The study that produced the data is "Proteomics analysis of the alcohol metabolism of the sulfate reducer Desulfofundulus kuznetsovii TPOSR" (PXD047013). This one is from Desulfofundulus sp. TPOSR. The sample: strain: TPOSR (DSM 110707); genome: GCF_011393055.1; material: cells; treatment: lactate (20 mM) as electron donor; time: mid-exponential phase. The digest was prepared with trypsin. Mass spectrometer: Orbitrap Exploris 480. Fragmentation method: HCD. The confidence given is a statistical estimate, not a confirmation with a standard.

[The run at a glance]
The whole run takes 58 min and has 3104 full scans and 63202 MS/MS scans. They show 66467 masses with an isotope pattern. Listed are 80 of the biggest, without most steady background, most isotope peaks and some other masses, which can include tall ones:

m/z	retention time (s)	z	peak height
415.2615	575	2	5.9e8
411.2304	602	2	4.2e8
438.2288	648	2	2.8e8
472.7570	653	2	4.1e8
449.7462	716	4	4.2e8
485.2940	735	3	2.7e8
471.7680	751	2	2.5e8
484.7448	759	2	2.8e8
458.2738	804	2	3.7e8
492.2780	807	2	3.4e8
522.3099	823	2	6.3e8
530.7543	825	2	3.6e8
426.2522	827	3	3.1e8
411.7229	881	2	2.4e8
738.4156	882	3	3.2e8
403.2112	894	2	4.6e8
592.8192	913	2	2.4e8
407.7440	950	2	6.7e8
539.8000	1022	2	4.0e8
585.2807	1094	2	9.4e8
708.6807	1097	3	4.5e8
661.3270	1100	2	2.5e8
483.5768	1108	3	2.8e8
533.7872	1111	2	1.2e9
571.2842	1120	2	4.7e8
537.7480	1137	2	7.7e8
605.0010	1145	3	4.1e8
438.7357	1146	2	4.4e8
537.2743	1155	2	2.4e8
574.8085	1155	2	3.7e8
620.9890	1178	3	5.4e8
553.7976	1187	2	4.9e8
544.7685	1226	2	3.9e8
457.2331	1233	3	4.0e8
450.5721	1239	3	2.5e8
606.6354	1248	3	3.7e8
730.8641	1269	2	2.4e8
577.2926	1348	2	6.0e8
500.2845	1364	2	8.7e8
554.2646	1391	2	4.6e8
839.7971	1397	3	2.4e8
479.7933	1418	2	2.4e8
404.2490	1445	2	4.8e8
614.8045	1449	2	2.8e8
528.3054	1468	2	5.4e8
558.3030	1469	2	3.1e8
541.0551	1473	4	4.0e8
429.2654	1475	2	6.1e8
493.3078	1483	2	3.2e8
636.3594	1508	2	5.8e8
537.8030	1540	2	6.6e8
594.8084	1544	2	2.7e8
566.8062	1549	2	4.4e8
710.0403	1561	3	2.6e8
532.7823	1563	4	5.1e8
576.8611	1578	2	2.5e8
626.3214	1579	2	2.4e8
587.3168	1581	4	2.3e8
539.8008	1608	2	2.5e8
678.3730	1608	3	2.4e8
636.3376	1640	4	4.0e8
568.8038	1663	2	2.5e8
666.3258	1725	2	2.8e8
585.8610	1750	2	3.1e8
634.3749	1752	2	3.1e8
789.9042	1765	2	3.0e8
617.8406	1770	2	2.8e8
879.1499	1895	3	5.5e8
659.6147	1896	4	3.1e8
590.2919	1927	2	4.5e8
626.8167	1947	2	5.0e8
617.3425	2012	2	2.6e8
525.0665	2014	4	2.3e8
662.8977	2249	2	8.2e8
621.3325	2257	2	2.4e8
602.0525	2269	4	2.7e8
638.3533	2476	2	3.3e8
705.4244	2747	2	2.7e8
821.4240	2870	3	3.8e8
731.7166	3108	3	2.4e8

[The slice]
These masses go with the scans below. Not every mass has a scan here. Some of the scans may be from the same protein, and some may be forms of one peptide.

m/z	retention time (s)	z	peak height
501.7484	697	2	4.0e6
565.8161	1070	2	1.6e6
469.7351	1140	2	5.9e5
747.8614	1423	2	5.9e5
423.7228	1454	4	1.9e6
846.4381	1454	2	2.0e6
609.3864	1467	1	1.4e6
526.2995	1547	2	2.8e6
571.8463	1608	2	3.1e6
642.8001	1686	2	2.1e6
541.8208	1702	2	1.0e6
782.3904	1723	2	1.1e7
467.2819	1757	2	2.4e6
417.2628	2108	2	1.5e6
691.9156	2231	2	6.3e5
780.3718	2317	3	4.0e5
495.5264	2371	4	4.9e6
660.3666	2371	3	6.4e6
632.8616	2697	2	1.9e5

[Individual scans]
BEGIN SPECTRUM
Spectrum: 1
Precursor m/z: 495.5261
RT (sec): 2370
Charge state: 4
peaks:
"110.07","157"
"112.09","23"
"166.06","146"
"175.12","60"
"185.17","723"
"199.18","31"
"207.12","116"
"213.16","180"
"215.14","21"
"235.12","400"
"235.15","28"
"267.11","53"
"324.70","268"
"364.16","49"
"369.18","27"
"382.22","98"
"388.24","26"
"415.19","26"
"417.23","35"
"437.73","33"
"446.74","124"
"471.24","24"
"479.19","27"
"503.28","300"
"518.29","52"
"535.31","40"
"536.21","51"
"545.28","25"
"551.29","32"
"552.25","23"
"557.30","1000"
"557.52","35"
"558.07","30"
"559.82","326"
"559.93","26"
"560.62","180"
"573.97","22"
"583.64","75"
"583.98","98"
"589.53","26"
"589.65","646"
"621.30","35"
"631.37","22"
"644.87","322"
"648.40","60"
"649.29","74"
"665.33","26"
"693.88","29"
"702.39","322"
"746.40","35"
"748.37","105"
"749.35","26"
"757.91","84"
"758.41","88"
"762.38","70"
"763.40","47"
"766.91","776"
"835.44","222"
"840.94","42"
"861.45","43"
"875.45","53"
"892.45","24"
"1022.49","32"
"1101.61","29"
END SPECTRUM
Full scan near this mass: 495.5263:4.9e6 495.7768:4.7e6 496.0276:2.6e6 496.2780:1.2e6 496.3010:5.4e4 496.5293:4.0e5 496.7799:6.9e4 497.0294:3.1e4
Top candidate: VIPHEDGILLEDIFGRR
Est. probability: 99%
Source protein: Predicted RNA-binding protein (SAMN02745219_00572, A0A1M6C2Q7, Desulfofundulus thermosubterraneus)
Labelled peaks:
110.07 H immonium
112.09 R-NH3 immonium
175.12 y1
185.17 a2
207.12 int(PH-CO)
213.16 b2
235.12 int(PH)
267.11 int(HE)
324.70 y5++
364.16 int(PHE)
382.22 y6++
388.24 y3
437.73 y7-H2O++
446.74 y7++
471.24 int(LLED)
479.19 int(PHED)
503.28 y8++
518.29 y4-NH3
535.31 y4
536.21 int(PHEDG)
557.30 y14+++
559.82 y9++
589.65 y15+++
631.37 y5-NH3
644.87 y11++
648.40 y5
702.39 y12++
746.40 y6-NH3
748.37 b7
757.91 y13-H2O++
758.41 y13-H2O++ iso1
766.91 y13++
835.44 y14++
861.45 b8
1101.61 y9-NH3

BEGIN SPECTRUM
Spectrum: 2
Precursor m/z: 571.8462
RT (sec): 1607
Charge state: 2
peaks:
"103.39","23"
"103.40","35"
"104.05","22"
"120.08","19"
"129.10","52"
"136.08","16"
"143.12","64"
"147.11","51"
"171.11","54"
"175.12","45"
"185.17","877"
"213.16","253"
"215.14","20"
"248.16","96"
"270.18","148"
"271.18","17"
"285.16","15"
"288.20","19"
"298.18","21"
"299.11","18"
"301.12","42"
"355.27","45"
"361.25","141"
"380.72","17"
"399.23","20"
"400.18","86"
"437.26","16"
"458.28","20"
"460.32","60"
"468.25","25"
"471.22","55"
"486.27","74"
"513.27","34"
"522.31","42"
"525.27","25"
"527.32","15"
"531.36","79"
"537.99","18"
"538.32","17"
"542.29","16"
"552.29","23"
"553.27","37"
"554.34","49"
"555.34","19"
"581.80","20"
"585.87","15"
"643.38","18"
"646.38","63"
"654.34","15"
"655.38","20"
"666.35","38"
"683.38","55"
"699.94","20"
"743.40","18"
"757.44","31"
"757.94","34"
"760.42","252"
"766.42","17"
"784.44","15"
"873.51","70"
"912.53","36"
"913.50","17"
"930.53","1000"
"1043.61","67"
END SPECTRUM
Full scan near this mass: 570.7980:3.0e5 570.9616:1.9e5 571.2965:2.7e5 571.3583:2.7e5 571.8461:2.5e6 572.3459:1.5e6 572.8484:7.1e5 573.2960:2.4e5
Top candidate: VIGLNDAVITK
Est. probability: 99%
Source protein: NAD kinase (nadK, A0A1M6I6C7, Desulfofundulus thermosubterraneus)
Labelled peaks:
129.10 y1-H2O
143.12 int(IG-CO)
147.11 y1
171.11 int(IG)
185.17 a2
213.16 b2
215.14 int(IT)
248.16 y2
270.18 b3
285.16 int(GLN)
301.12 int(NDA)
361.25 y3
399.23 int(DAVI)
400.18 int(GLND)
437.26 y8++
460.32 y4
522.31 y10++
531.36 y5
646.38 y6
655.38 a7
666.35 b7-NH3
683.38 b7
743.40 y7-NH3
760.42 y7
873.51 y8
912.53 y9-H2O
913.50 y9-NH3
930.53 y9
1043.61 y10

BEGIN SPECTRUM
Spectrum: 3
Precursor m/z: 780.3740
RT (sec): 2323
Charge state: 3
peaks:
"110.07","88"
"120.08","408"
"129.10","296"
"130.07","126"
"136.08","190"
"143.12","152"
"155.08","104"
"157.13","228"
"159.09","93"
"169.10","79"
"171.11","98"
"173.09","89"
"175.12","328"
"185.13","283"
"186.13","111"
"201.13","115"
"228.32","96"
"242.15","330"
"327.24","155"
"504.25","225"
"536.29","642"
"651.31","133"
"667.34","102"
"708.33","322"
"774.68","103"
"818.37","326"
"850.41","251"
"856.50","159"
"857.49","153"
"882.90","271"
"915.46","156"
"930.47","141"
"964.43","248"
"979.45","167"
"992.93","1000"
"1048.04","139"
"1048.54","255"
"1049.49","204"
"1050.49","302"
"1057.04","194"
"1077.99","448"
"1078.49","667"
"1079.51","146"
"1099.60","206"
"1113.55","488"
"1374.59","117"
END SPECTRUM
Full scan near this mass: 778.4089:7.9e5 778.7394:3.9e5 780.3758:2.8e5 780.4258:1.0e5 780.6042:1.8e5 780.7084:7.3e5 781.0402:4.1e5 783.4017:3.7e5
Top candidate: IAGLGYEGSEDVERLMDEAER
Est. probability: 90%
Source protein: Replicative DNA helicase (SAMN02745219_00818, A0A1M6D4N8, Desulfofundulus thermosubterraneus)
Labelled peaks:
136.08 Y immonium
157.13 a2
175.12 y1
185.13 b2
242.15 b3
504.25 y4
774.68 prec-NH3+++
818.37 y14++
882.90 y15++
964.43 y16++
992.93 y17++
1049.49 y18++
1077.99 y19++
1078.49 y19++ iso1

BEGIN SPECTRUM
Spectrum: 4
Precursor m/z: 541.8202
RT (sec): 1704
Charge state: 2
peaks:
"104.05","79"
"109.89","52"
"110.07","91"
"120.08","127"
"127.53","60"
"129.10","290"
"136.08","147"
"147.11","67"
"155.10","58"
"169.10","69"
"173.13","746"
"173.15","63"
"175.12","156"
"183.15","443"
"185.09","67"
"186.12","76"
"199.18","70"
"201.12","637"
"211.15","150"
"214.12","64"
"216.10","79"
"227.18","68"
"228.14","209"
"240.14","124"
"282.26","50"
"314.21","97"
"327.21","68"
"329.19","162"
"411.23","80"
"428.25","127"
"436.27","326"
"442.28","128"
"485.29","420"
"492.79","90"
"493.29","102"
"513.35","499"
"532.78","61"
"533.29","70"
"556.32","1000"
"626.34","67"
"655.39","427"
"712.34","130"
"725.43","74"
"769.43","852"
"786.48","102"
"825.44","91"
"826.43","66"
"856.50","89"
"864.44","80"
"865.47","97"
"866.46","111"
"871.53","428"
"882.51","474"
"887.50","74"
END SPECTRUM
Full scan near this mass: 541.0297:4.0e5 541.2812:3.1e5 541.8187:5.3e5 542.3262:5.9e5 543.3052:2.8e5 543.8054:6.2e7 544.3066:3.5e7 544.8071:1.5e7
Top candidate: SLLNVAGVGPR
Est. probability: 99%
Source protein: Holliday junction branch migration complex subunit RuvA (ruvA, A0A1M6H725, Desulfofundulus thermosubterraneus)
Labelled peaks:
173.13 a2
175.12 y1
186.12 int(NV-CO)
199.18 int(LL-CO)
201.12 b2
214.12 int(NV)
227.18 int(LL)
228.14 int(LN)
314.21 b3
329.19 y3
411.23 b4-NH3
428.25 b4
485.29 y5
556.32 y6
655.39 b7
769.43 y8
882.51 y9

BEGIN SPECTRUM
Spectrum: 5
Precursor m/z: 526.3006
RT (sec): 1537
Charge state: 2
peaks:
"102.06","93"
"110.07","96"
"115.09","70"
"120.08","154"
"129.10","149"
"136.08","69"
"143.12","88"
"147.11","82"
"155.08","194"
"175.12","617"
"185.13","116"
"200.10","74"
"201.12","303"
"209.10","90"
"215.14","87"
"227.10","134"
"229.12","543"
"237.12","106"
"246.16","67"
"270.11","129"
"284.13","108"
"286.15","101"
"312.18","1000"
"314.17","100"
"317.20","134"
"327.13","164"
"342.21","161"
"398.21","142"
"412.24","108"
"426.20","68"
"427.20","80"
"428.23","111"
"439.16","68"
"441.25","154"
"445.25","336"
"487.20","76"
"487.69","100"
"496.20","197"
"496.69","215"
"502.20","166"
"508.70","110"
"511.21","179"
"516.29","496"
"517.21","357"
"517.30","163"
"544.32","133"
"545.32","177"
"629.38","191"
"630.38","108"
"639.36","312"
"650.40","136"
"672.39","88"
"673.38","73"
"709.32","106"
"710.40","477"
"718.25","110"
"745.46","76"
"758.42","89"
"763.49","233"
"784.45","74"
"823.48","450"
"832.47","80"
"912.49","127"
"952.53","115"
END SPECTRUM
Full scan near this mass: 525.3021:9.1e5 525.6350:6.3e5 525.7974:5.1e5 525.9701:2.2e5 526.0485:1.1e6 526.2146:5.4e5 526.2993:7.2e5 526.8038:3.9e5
Top candidate: VELALVDHR
Est. probability: 99%
Source protein: Predicted RNA-binding protein (SAMN02745219_00572, A0A1M6C2Q7, Desulfofundulus thermosubterraneus)
Labelled peaks:
102.06 E immonium
110.07 H immonium
175.12 y1
201.12 a2
229.12 b2
312.18 y2
314.17 int(ELA)
342.21 b3
412.24 y7++
427.20 y3
639.36 y5
710.40 y6
823.48 y7
952.53 y8

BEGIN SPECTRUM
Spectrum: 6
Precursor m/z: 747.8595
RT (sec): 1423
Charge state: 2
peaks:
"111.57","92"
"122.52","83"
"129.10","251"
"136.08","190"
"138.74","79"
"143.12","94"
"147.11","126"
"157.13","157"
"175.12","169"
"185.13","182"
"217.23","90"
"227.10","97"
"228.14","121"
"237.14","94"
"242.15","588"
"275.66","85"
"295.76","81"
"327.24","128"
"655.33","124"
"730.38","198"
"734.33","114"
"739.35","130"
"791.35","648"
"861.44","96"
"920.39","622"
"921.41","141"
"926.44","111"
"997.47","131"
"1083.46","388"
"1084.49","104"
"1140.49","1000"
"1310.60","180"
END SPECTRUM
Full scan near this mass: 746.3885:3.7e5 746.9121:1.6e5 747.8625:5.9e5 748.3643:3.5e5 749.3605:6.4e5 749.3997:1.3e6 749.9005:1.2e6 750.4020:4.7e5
Relative to scan 3, the neutral mass is about 844.40 Da lighter. Shared peaks include that scan's b2, b3 and y1.
Top candidate: IAGLGYEGSEDVER
Est. probability: 99%
Source protein: Replicative DNA helicase (SAMN02745219_00818, A0A1M6D4N8, Desulfofundulus thermosubterraneus)
Labelled peaks:
136.08 Y immonium
157.13 a2
175.12 y1
185.13 b2
228.14 int(GLG)
242.15 b3
734.33 y6
739.35 prec-NH3++
791.35 y7
920.39 y8
1083.46 y9
1140.49 y10
1310.60 y12

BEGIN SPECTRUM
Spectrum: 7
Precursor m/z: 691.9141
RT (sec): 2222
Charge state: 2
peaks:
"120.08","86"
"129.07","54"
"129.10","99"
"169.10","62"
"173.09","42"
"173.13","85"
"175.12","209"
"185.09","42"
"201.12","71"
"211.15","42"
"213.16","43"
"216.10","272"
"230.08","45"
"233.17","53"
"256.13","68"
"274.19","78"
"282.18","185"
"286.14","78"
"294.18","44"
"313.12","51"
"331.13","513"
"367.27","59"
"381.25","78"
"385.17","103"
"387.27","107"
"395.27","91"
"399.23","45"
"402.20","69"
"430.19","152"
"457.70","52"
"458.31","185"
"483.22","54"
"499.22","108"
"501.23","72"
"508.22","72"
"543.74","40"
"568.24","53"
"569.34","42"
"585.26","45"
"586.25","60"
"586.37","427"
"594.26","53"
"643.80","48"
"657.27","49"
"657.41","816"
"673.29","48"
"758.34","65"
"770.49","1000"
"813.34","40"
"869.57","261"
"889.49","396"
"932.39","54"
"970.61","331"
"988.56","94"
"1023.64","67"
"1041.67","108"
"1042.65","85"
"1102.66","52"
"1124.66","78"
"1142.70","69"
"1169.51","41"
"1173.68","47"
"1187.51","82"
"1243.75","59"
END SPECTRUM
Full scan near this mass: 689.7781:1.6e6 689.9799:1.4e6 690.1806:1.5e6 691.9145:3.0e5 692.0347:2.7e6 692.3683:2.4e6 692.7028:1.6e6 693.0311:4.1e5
Top candidate: LPAIVPAVLYNGR
Est. probability: 90%
Source protein: a variant or close relative of Predicted transposase YdaD (SAMN02745219_03508, A0A1M6MR81, Desulfofundulus thermosubterraneus)
Labelled peaks:
175.12 y1
211.15 b2
282.18 b3
367.27 a4
395.27 b4
889.49 y8
988.56 y9
Probably mixed in: TNDVAGDGTTTATVLAQAIVR, charge 3, m/z 692.03; its peaks: b2 216.10, y2 274.19, b3 331.13, y3 387.27, b4 430.19, y4 458.31, b5 501.23, y5 586.37, y6 657.41, b7 673.29, y7 770.49, y8 869.57, y9 970.61, y11 1142.70

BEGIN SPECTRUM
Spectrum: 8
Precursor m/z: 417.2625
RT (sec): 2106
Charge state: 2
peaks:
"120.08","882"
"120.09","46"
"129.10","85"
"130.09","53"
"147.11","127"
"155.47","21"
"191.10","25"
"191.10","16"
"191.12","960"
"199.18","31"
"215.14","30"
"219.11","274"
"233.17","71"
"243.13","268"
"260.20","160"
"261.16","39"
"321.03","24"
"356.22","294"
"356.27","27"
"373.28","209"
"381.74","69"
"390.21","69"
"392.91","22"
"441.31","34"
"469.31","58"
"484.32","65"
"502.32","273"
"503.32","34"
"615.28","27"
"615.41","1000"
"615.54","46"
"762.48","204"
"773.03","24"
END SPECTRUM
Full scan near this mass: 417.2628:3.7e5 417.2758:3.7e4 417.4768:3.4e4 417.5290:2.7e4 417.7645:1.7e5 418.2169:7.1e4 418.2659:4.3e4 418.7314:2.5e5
Top candidate: AFLELLK
Est. probability: 99%
Source protein: Predicted transposase YdaD (SAMN02745219_03508, A0A1M6MR81, Desulfofundulus thermosubterraneus)
Labelled peaks:
120.08 F immonium
129.10 y1-H2O
130.09 y1-NH3
147.11 y1
191.12 a2
215.14 int(LE-CO)
219.11 b2
233.17 int(FL-CO)
243.13 int(LE)
260.20 y2
261.16 int(FL)
356.22 int(LEL)
373.28 y3
381.74 y6++
390.21 int(FLE)
469.31 int(LELL)
484.32 y4-H2O
502.32 y4
615.41 y5
762.48 y6

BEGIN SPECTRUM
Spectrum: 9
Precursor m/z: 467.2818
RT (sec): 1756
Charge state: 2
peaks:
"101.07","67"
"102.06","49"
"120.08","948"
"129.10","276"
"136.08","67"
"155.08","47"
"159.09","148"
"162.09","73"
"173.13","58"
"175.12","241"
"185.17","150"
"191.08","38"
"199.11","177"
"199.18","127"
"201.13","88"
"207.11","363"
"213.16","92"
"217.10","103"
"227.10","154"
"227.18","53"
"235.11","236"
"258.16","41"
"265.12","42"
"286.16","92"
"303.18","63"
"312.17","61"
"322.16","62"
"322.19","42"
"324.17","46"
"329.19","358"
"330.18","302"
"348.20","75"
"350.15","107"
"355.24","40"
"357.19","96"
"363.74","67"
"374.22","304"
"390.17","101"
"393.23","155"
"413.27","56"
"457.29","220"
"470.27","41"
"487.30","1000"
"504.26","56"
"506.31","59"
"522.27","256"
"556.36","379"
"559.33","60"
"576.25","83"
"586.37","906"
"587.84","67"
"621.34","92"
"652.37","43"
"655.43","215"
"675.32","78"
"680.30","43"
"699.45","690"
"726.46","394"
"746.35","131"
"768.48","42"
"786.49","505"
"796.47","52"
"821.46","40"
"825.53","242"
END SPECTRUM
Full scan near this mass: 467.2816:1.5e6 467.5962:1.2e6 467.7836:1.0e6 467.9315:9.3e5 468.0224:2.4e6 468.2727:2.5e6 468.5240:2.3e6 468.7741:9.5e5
Top candidate: FSLVLAQR
Est. probability: 99%
Source protein: Stage 0 sporulation protein A homolog (SAMN02745219_01426, A0A1M6FB06, Desulfofundulus thermosubterraneus)
Labelled peaks:
101.07 Q immonium
120.08 F immonium
173.13 int(SL-CO)
175.12 y1
185.17 int(LV-CO)
201.13 int(SL)
207.11 a2
213.16 int(LV)
217.10 b2-H2O
235.11 b2
303.18 y2
330.18 b3-H2O
348.20 b3
357.19 y3-NH3
374.22 y3
470.27 y4-NH3
487.30 y4
586.37 y5
699.45 y6
768.48 y7-H2O
786.49 y7
Probably mixed in: LLQVIDKHTSIVEAFR, charge 4, m/z 468.02; its peaks: b2 227.18, b3 355.24, y3 393.23, y4 522.27, y5 621.34, y7 821.46

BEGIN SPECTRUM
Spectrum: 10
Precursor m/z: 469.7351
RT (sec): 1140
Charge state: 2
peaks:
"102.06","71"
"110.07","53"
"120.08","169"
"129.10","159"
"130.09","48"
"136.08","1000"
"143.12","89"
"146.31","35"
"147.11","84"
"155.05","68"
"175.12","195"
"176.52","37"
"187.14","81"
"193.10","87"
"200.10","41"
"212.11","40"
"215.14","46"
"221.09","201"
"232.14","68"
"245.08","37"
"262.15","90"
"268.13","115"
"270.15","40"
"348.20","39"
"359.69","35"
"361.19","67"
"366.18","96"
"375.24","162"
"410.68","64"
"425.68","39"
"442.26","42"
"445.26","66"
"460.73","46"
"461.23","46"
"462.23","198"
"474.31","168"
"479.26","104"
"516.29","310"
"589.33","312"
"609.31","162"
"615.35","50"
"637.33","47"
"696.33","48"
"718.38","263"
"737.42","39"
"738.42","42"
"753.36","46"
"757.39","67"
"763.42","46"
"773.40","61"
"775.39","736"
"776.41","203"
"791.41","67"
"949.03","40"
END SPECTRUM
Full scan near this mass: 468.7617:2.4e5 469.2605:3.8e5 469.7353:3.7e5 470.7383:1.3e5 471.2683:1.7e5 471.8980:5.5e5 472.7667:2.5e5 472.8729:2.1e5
Top candidate: YGEDVISR
Est. probability: 95%
Source protein: Uncharacterized 2Fe-2 and 4Fe-4S clusters-containing protein, contains DUF4445 domain (SAMN02745219_03404, A0A1M6MDG4, Desulfofundulus thermosubterraneus)
Labelled peaks:
102.06 E immonium
136.08 Y immonium
175.12 y1
193.10 a2
221.09 b2
262.15 y2
359.69 y6++
375.24 y3
460.73 prec-H2O++
461.23 prec-H2O++ iso1
474.31 y4
589.33 y5
718.38 y6
757.39 y7-H2O
775.39 y7

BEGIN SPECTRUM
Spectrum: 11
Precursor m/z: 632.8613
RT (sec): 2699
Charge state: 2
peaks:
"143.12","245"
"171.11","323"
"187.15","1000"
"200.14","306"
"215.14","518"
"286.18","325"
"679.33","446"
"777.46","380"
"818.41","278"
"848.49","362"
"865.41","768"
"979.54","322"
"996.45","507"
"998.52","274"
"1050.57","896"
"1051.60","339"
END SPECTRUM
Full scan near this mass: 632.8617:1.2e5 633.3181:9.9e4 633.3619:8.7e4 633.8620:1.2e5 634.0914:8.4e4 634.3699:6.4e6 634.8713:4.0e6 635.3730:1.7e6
Top candidate: TLAMALQFLTR
Est. probability: 90%
Source protein: Adenosylcobinamide-GDP ribazoletransferase (cobS, A0A1M6BA72, Desulfofundulus thermosubterraneus)
Labelled peaks:
187.15 a2
215.14 b2
286.18 b3
777.46 y6
848.49 y7
979.54 y8
1050.57 y9

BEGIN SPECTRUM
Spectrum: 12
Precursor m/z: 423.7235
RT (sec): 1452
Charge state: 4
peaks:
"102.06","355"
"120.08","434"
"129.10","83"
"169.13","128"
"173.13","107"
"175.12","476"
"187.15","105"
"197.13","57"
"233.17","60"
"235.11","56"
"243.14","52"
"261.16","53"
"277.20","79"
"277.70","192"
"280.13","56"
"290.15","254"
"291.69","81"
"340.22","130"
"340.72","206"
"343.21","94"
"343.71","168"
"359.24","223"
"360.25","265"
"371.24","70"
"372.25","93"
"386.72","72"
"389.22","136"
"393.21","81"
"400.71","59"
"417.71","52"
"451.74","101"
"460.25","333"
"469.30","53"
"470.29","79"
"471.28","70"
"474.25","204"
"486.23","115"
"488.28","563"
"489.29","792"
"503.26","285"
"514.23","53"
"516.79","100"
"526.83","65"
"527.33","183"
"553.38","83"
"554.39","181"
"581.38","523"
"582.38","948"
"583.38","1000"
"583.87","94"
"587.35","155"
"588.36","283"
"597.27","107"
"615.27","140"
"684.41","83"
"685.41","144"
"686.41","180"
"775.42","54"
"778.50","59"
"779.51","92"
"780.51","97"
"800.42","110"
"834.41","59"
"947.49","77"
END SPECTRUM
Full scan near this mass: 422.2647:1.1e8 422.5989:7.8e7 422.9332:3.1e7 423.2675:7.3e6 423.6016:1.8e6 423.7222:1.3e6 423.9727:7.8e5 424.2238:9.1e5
Top candidate: KDGKEELFLENVDR
Est. probability: 90%
Source protein: Predicted RNA-binding protein (SAMN02745219_00572, A0A1M6C2Q7, Desulfofundulus thermosubterraneus)
Labelled peaks:
102.06 E immonium
120.08 F immonium
175.12 y1
290.15 y2
389.22 y3
400.71 b7++
474.25 b8++
486.23 y4-NH3
503.26 y4
615.27 y5-NH3
800.42 b7
947.49 b8

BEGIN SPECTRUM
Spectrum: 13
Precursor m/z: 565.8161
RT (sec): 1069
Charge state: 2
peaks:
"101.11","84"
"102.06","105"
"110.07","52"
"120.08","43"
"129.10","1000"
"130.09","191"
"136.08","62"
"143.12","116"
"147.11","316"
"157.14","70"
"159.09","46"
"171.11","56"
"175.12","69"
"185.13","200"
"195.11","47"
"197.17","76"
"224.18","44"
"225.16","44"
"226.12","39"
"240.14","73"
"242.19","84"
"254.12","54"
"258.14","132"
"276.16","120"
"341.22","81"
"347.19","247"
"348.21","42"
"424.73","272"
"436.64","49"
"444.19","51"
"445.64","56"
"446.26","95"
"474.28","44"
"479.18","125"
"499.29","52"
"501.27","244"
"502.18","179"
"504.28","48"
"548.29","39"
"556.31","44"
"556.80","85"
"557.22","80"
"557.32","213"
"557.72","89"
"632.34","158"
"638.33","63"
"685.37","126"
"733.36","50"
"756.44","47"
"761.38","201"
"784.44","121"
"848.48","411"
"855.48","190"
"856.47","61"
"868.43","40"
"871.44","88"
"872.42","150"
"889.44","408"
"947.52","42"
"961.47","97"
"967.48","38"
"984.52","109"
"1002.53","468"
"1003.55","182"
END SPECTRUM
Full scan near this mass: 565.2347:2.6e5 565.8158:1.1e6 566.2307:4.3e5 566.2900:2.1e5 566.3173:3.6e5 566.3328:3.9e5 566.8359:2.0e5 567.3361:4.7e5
Top candidate: KLQEWVAEK
Est. probability: 99%
Source protein: Stage 0 sporulation protein A homolog (SAMN02745219_01426, A0A1M6FB06, Desulfofundulus thermosubterraneus)
Labelled peaks:
101.11 a1
102.06 E immonium
129.10 y1-H2O
130.09 y1-NH3
143.12 int(VA-CO)
147.11 y1
159.09 W immonium
171.11 int(VA)
224.18 b2-H2O
225.16 b2-NH3
242.19 b2
258.14 y2-H2O
276.16 y2
347.19 y3
444.19 int(QEW)
446.26 y4
499.29 b4
632.34 y5
685.37 b5
756.44 a6
761.38 y6
784.44 b6
855.48 b7
871.44 y7-H2O
872.42 y7-NH3
889.44 y7
984.52 b8
1002.53 y8

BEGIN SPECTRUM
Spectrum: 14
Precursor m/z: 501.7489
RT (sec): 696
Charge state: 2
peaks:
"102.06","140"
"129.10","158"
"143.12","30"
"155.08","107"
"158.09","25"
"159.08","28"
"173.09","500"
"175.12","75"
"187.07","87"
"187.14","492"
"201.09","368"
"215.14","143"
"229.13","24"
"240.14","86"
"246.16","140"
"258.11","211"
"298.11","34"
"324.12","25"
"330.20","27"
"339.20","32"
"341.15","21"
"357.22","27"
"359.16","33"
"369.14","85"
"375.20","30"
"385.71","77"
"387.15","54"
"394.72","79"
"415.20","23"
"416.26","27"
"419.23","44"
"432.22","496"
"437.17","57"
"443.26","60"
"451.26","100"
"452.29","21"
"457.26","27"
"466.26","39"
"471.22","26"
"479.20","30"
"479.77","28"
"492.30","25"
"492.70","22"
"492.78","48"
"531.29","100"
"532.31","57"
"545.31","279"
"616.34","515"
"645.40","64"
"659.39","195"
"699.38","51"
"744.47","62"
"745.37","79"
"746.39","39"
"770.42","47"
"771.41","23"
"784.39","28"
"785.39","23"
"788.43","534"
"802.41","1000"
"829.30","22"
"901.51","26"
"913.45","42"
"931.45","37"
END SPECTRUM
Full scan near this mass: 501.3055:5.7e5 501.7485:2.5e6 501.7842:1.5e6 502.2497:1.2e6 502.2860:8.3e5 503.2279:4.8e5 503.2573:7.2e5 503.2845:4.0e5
Top candidate: AEGEAIGEAR
Est. probability: 99%
Source protein: Predicted transposase YdaD (SAMN02745219_03508, A0A1M6MR81, Desulfofundulus thermosubterraneus)
Labelled peaks:
102.06 E immonium
158.09 y1-NH3
159.08 int(EG-CO)
173.09 a2
175.12 y1
187.07 int(EG)
201.09 b2
229.13 y2-NH3
246.16 y2
258.11 b3
359.16 a4
369.14 b4-H2O
375.20 y3
387.15 b4
432.22 y4
545.31 y5
616.34 y6
784.39 y8-H2O
785.39 y8-NH3
802.41 y8
931.45 y9

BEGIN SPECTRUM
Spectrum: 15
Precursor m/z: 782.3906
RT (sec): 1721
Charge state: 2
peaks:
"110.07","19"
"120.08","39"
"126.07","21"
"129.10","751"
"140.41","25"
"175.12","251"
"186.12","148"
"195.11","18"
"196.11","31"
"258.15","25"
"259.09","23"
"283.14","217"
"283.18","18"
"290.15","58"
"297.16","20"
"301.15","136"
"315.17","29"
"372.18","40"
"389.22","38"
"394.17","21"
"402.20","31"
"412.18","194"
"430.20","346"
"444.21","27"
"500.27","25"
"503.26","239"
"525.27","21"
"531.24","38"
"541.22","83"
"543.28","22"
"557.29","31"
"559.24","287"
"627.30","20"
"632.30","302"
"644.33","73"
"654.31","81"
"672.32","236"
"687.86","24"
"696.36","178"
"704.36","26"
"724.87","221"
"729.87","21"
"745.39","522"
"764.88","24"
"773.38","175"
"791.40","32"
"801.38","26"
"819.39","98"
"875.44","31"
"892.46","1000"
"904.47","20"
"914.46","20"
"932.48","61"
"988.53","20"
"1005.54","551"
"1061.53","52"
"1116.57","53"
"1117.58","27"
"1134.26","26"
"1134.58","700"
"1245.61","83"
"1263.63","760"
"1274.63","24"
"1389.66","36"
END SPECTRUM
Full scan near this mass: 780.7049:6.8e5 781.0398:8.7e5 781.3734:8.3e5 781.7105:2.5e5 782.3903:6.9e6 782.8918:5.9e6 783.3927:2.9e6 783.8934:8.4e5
Relative to scan 12, the neutral mass is about 128.10 Da lighter. Shared peaks include scan 12's y1, y2, y3 and y4. Shifted by that mass: that scan's b7 to 672.32 (b6 here), b8 to 819.39 (b7 here).
Top candidate: DGKEELFLENVDR
Est. probability: 99%
Source protein: Predicted RNA-binding protein (SAMN02745219_00572, A0A1M6C2Q7, Desulfofundulus thermosubterraneus)
Labelled peaks:
120.08 F immonium
175.12 y1
186.12 int(GK)
258.15 int(KE)
259.09 int(EE)
283.14 b3-H2O
290.15 y2
297.16 int(GKE-H2O)
301.15 b3
315.17 int(GKE)
372.18 int(EEL)
389.22 y3
402.20 a4
412.18 b4-H2O
430.20 b4
500.27 int(KEEL)
503.26 y4
531.24 a5
541.22 b5-H2O
559.24 b5
632.30 y5
644.33 a6
654.31 b6-H2O
672.32 b6
696.36 y11++
724.87 y12++
745.39 y6
773.38 prec-H2O++
791.40 a7
801.38 b7-H2O
819.39 b7
892.46 y7
914.46 b8-H2O
932.48 b8
1005.54 y8
1061.53 b9
1116.57 y9-H2O
1134.58 y9
1245.61 y10-H2O
1263.63 y10
1274.63 b11
1389.66 b12

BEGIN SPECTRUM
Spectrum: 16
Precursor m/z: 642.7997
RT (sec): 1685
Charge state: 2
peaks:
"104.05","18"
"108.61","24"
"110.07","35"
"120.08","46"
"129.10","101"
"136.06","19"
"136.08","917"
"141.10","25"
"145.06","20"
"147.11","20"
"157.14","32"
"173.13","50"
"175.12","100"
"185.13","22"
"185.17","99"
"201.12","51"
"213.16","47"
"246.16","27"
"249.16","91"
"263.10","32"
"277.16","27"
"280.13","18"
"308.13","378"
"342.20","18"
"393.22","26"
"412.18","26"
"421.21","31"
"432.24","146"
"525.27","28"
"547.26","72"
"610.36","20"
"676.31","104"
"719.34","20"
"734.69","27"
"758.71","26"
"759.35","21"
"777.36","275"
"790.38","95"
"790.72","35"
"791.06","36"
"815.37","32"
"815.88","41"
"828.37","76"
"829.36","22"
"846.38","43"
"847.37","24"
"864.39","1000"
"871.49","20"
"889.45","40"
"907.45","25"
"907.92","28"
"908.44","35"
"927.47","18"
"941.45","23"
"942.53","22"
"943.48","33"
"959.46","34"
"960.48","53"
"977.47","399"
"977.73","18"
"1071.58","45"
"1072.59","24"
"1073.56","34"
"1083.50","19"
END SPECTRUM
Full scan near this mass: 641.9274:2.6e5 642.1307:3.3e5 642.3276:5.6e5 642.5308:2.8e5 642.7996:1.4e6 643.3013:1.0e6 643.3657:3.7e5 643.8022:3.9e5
Top candidate: SGYLSTEDWAR
Est. probability: 99%
Source protein: Replicative DNA helicase (SAMN02745219_00818, A0A1M6D4N8, Desulfofundulus thermosubterraneus)
Labelled peaks:
136.08 Y immonium
145.06 b2
173.13 int(LS-CO)
175.12 y1
201.12 int(LS)
246.16 y2
249.16 int(YL-CO)
277.16 int(YL)
280.13 a3
308.13 b3
393.22 a4
421.21 b4
432.24 y3
547.26 y4
676.31 y5
759.35 y6-H2O
777.36 y6
846.38 y7-H2O
847.37 y7-NH3
864.39 y7
959.46 y8-H2O
977.47 y8

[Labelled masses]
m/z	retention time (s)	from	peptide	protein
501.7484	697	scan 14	AEGEAIGEAR	Predicted transposase YdaD (A0A1M6MR81)
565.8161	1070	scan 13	KLQEWVAEK	Stage 0 sporulation protein A homolog (A0A1M6FB06)
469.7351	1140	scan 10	YGEDVISR	Uncharacterized 2Fe-2 and 4Fe-4S clusters-containing protein, contains DUF4445 domain (A0A1M6MDG4)
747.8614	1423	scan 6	IAGLGYEGSEDVER	Replicative DNA helicase (A0A1M6D4N8)
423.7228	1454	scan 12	KDGKEELFLENVDR	Predicted RNA-binding protein (A0A1M6C2Q7)
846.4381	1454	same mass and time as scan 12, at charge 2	KDGKEELFLENVDR	Predicted RNA-binding protein (A0A1M6C2Q7)
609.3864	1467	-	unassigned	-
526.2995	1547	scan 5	VELALVDHR	Predicted RNA-binding protein (A0A1M6C2Q7)
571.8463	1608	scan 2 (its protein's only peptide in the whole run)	VIGLNDAVITK	nadK (rests on one peptide)
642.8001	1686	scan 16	SGYLSTEDWAR	Replicative DNA helicase (A0A1M6D4N8)
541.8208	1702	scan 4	SLLNVAGVGPR	ruvA
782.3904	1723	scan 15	DGKEELFLENVDR	Predicted RNA-binding protein (A0A1M6C2Q7)
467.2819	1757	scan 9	FSLVLAQR	Stage 0 sporulation protein A homolog (A0A1M6FB06)
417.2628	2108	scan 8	AFLELLK	Predicted transposase YdaD (A0A1M6MR81)
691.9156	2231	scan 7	LPAIVPAVLYNGR	a variant or close relative of Predicted transposase YdaD (A0A1M6MR81)
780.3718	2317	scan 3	IAGLGYEGSEDVERLMDEAER	Replicative DNA helicase (A0A1M6D4N8)
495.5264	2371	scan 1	VIPHEDGILLEDIFGRR	Predicted RNA-binding protein (A0A1M6C2Q7)
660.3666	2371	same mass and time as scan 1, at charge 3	VIPHEDGILLEDIFGRR	Predicted RNA-binding protein (A0A1M6C2Q7)
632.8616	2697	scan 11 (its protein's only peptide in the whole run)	TLAMALQFLTR	cobS (rests on one peptide)

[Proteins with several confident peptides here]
- Scans 1, 5, 12 and 15: 4 peptides of Predicted RNA-binding protein (SAMN02745219_00572, A0A1M6C2Q7, Desulfofundulus thermosubterraneus). These scans cover residues 10-40 and 48-56 of its 63 residues.
- Scans 3, 6 and 16: 3 peptides of Replicative DNA helicase (SAMN02745219_00818, A0A1M6D4N8, Desulfofundulus thermosubterraneus). These scans cover residues 121-141 and 261-271 of its 585 residues.
- Scans 7, 8 and 14: 3 peptides of Predicted transposase YdaD (SAMN02745219_03508, A0A1M6MR81, Desulfofundulus thermosubterraneus) or of its close relatives.
- Scans 9 and 13: 2 peptides of Stage 0 sporulation protein A homolog (SAMN02745219_01426, A0A1M6FB06, Desulfofundulus thermosubterraneus). These scans cover residues 156-163 and 214-222 of its 252 residues.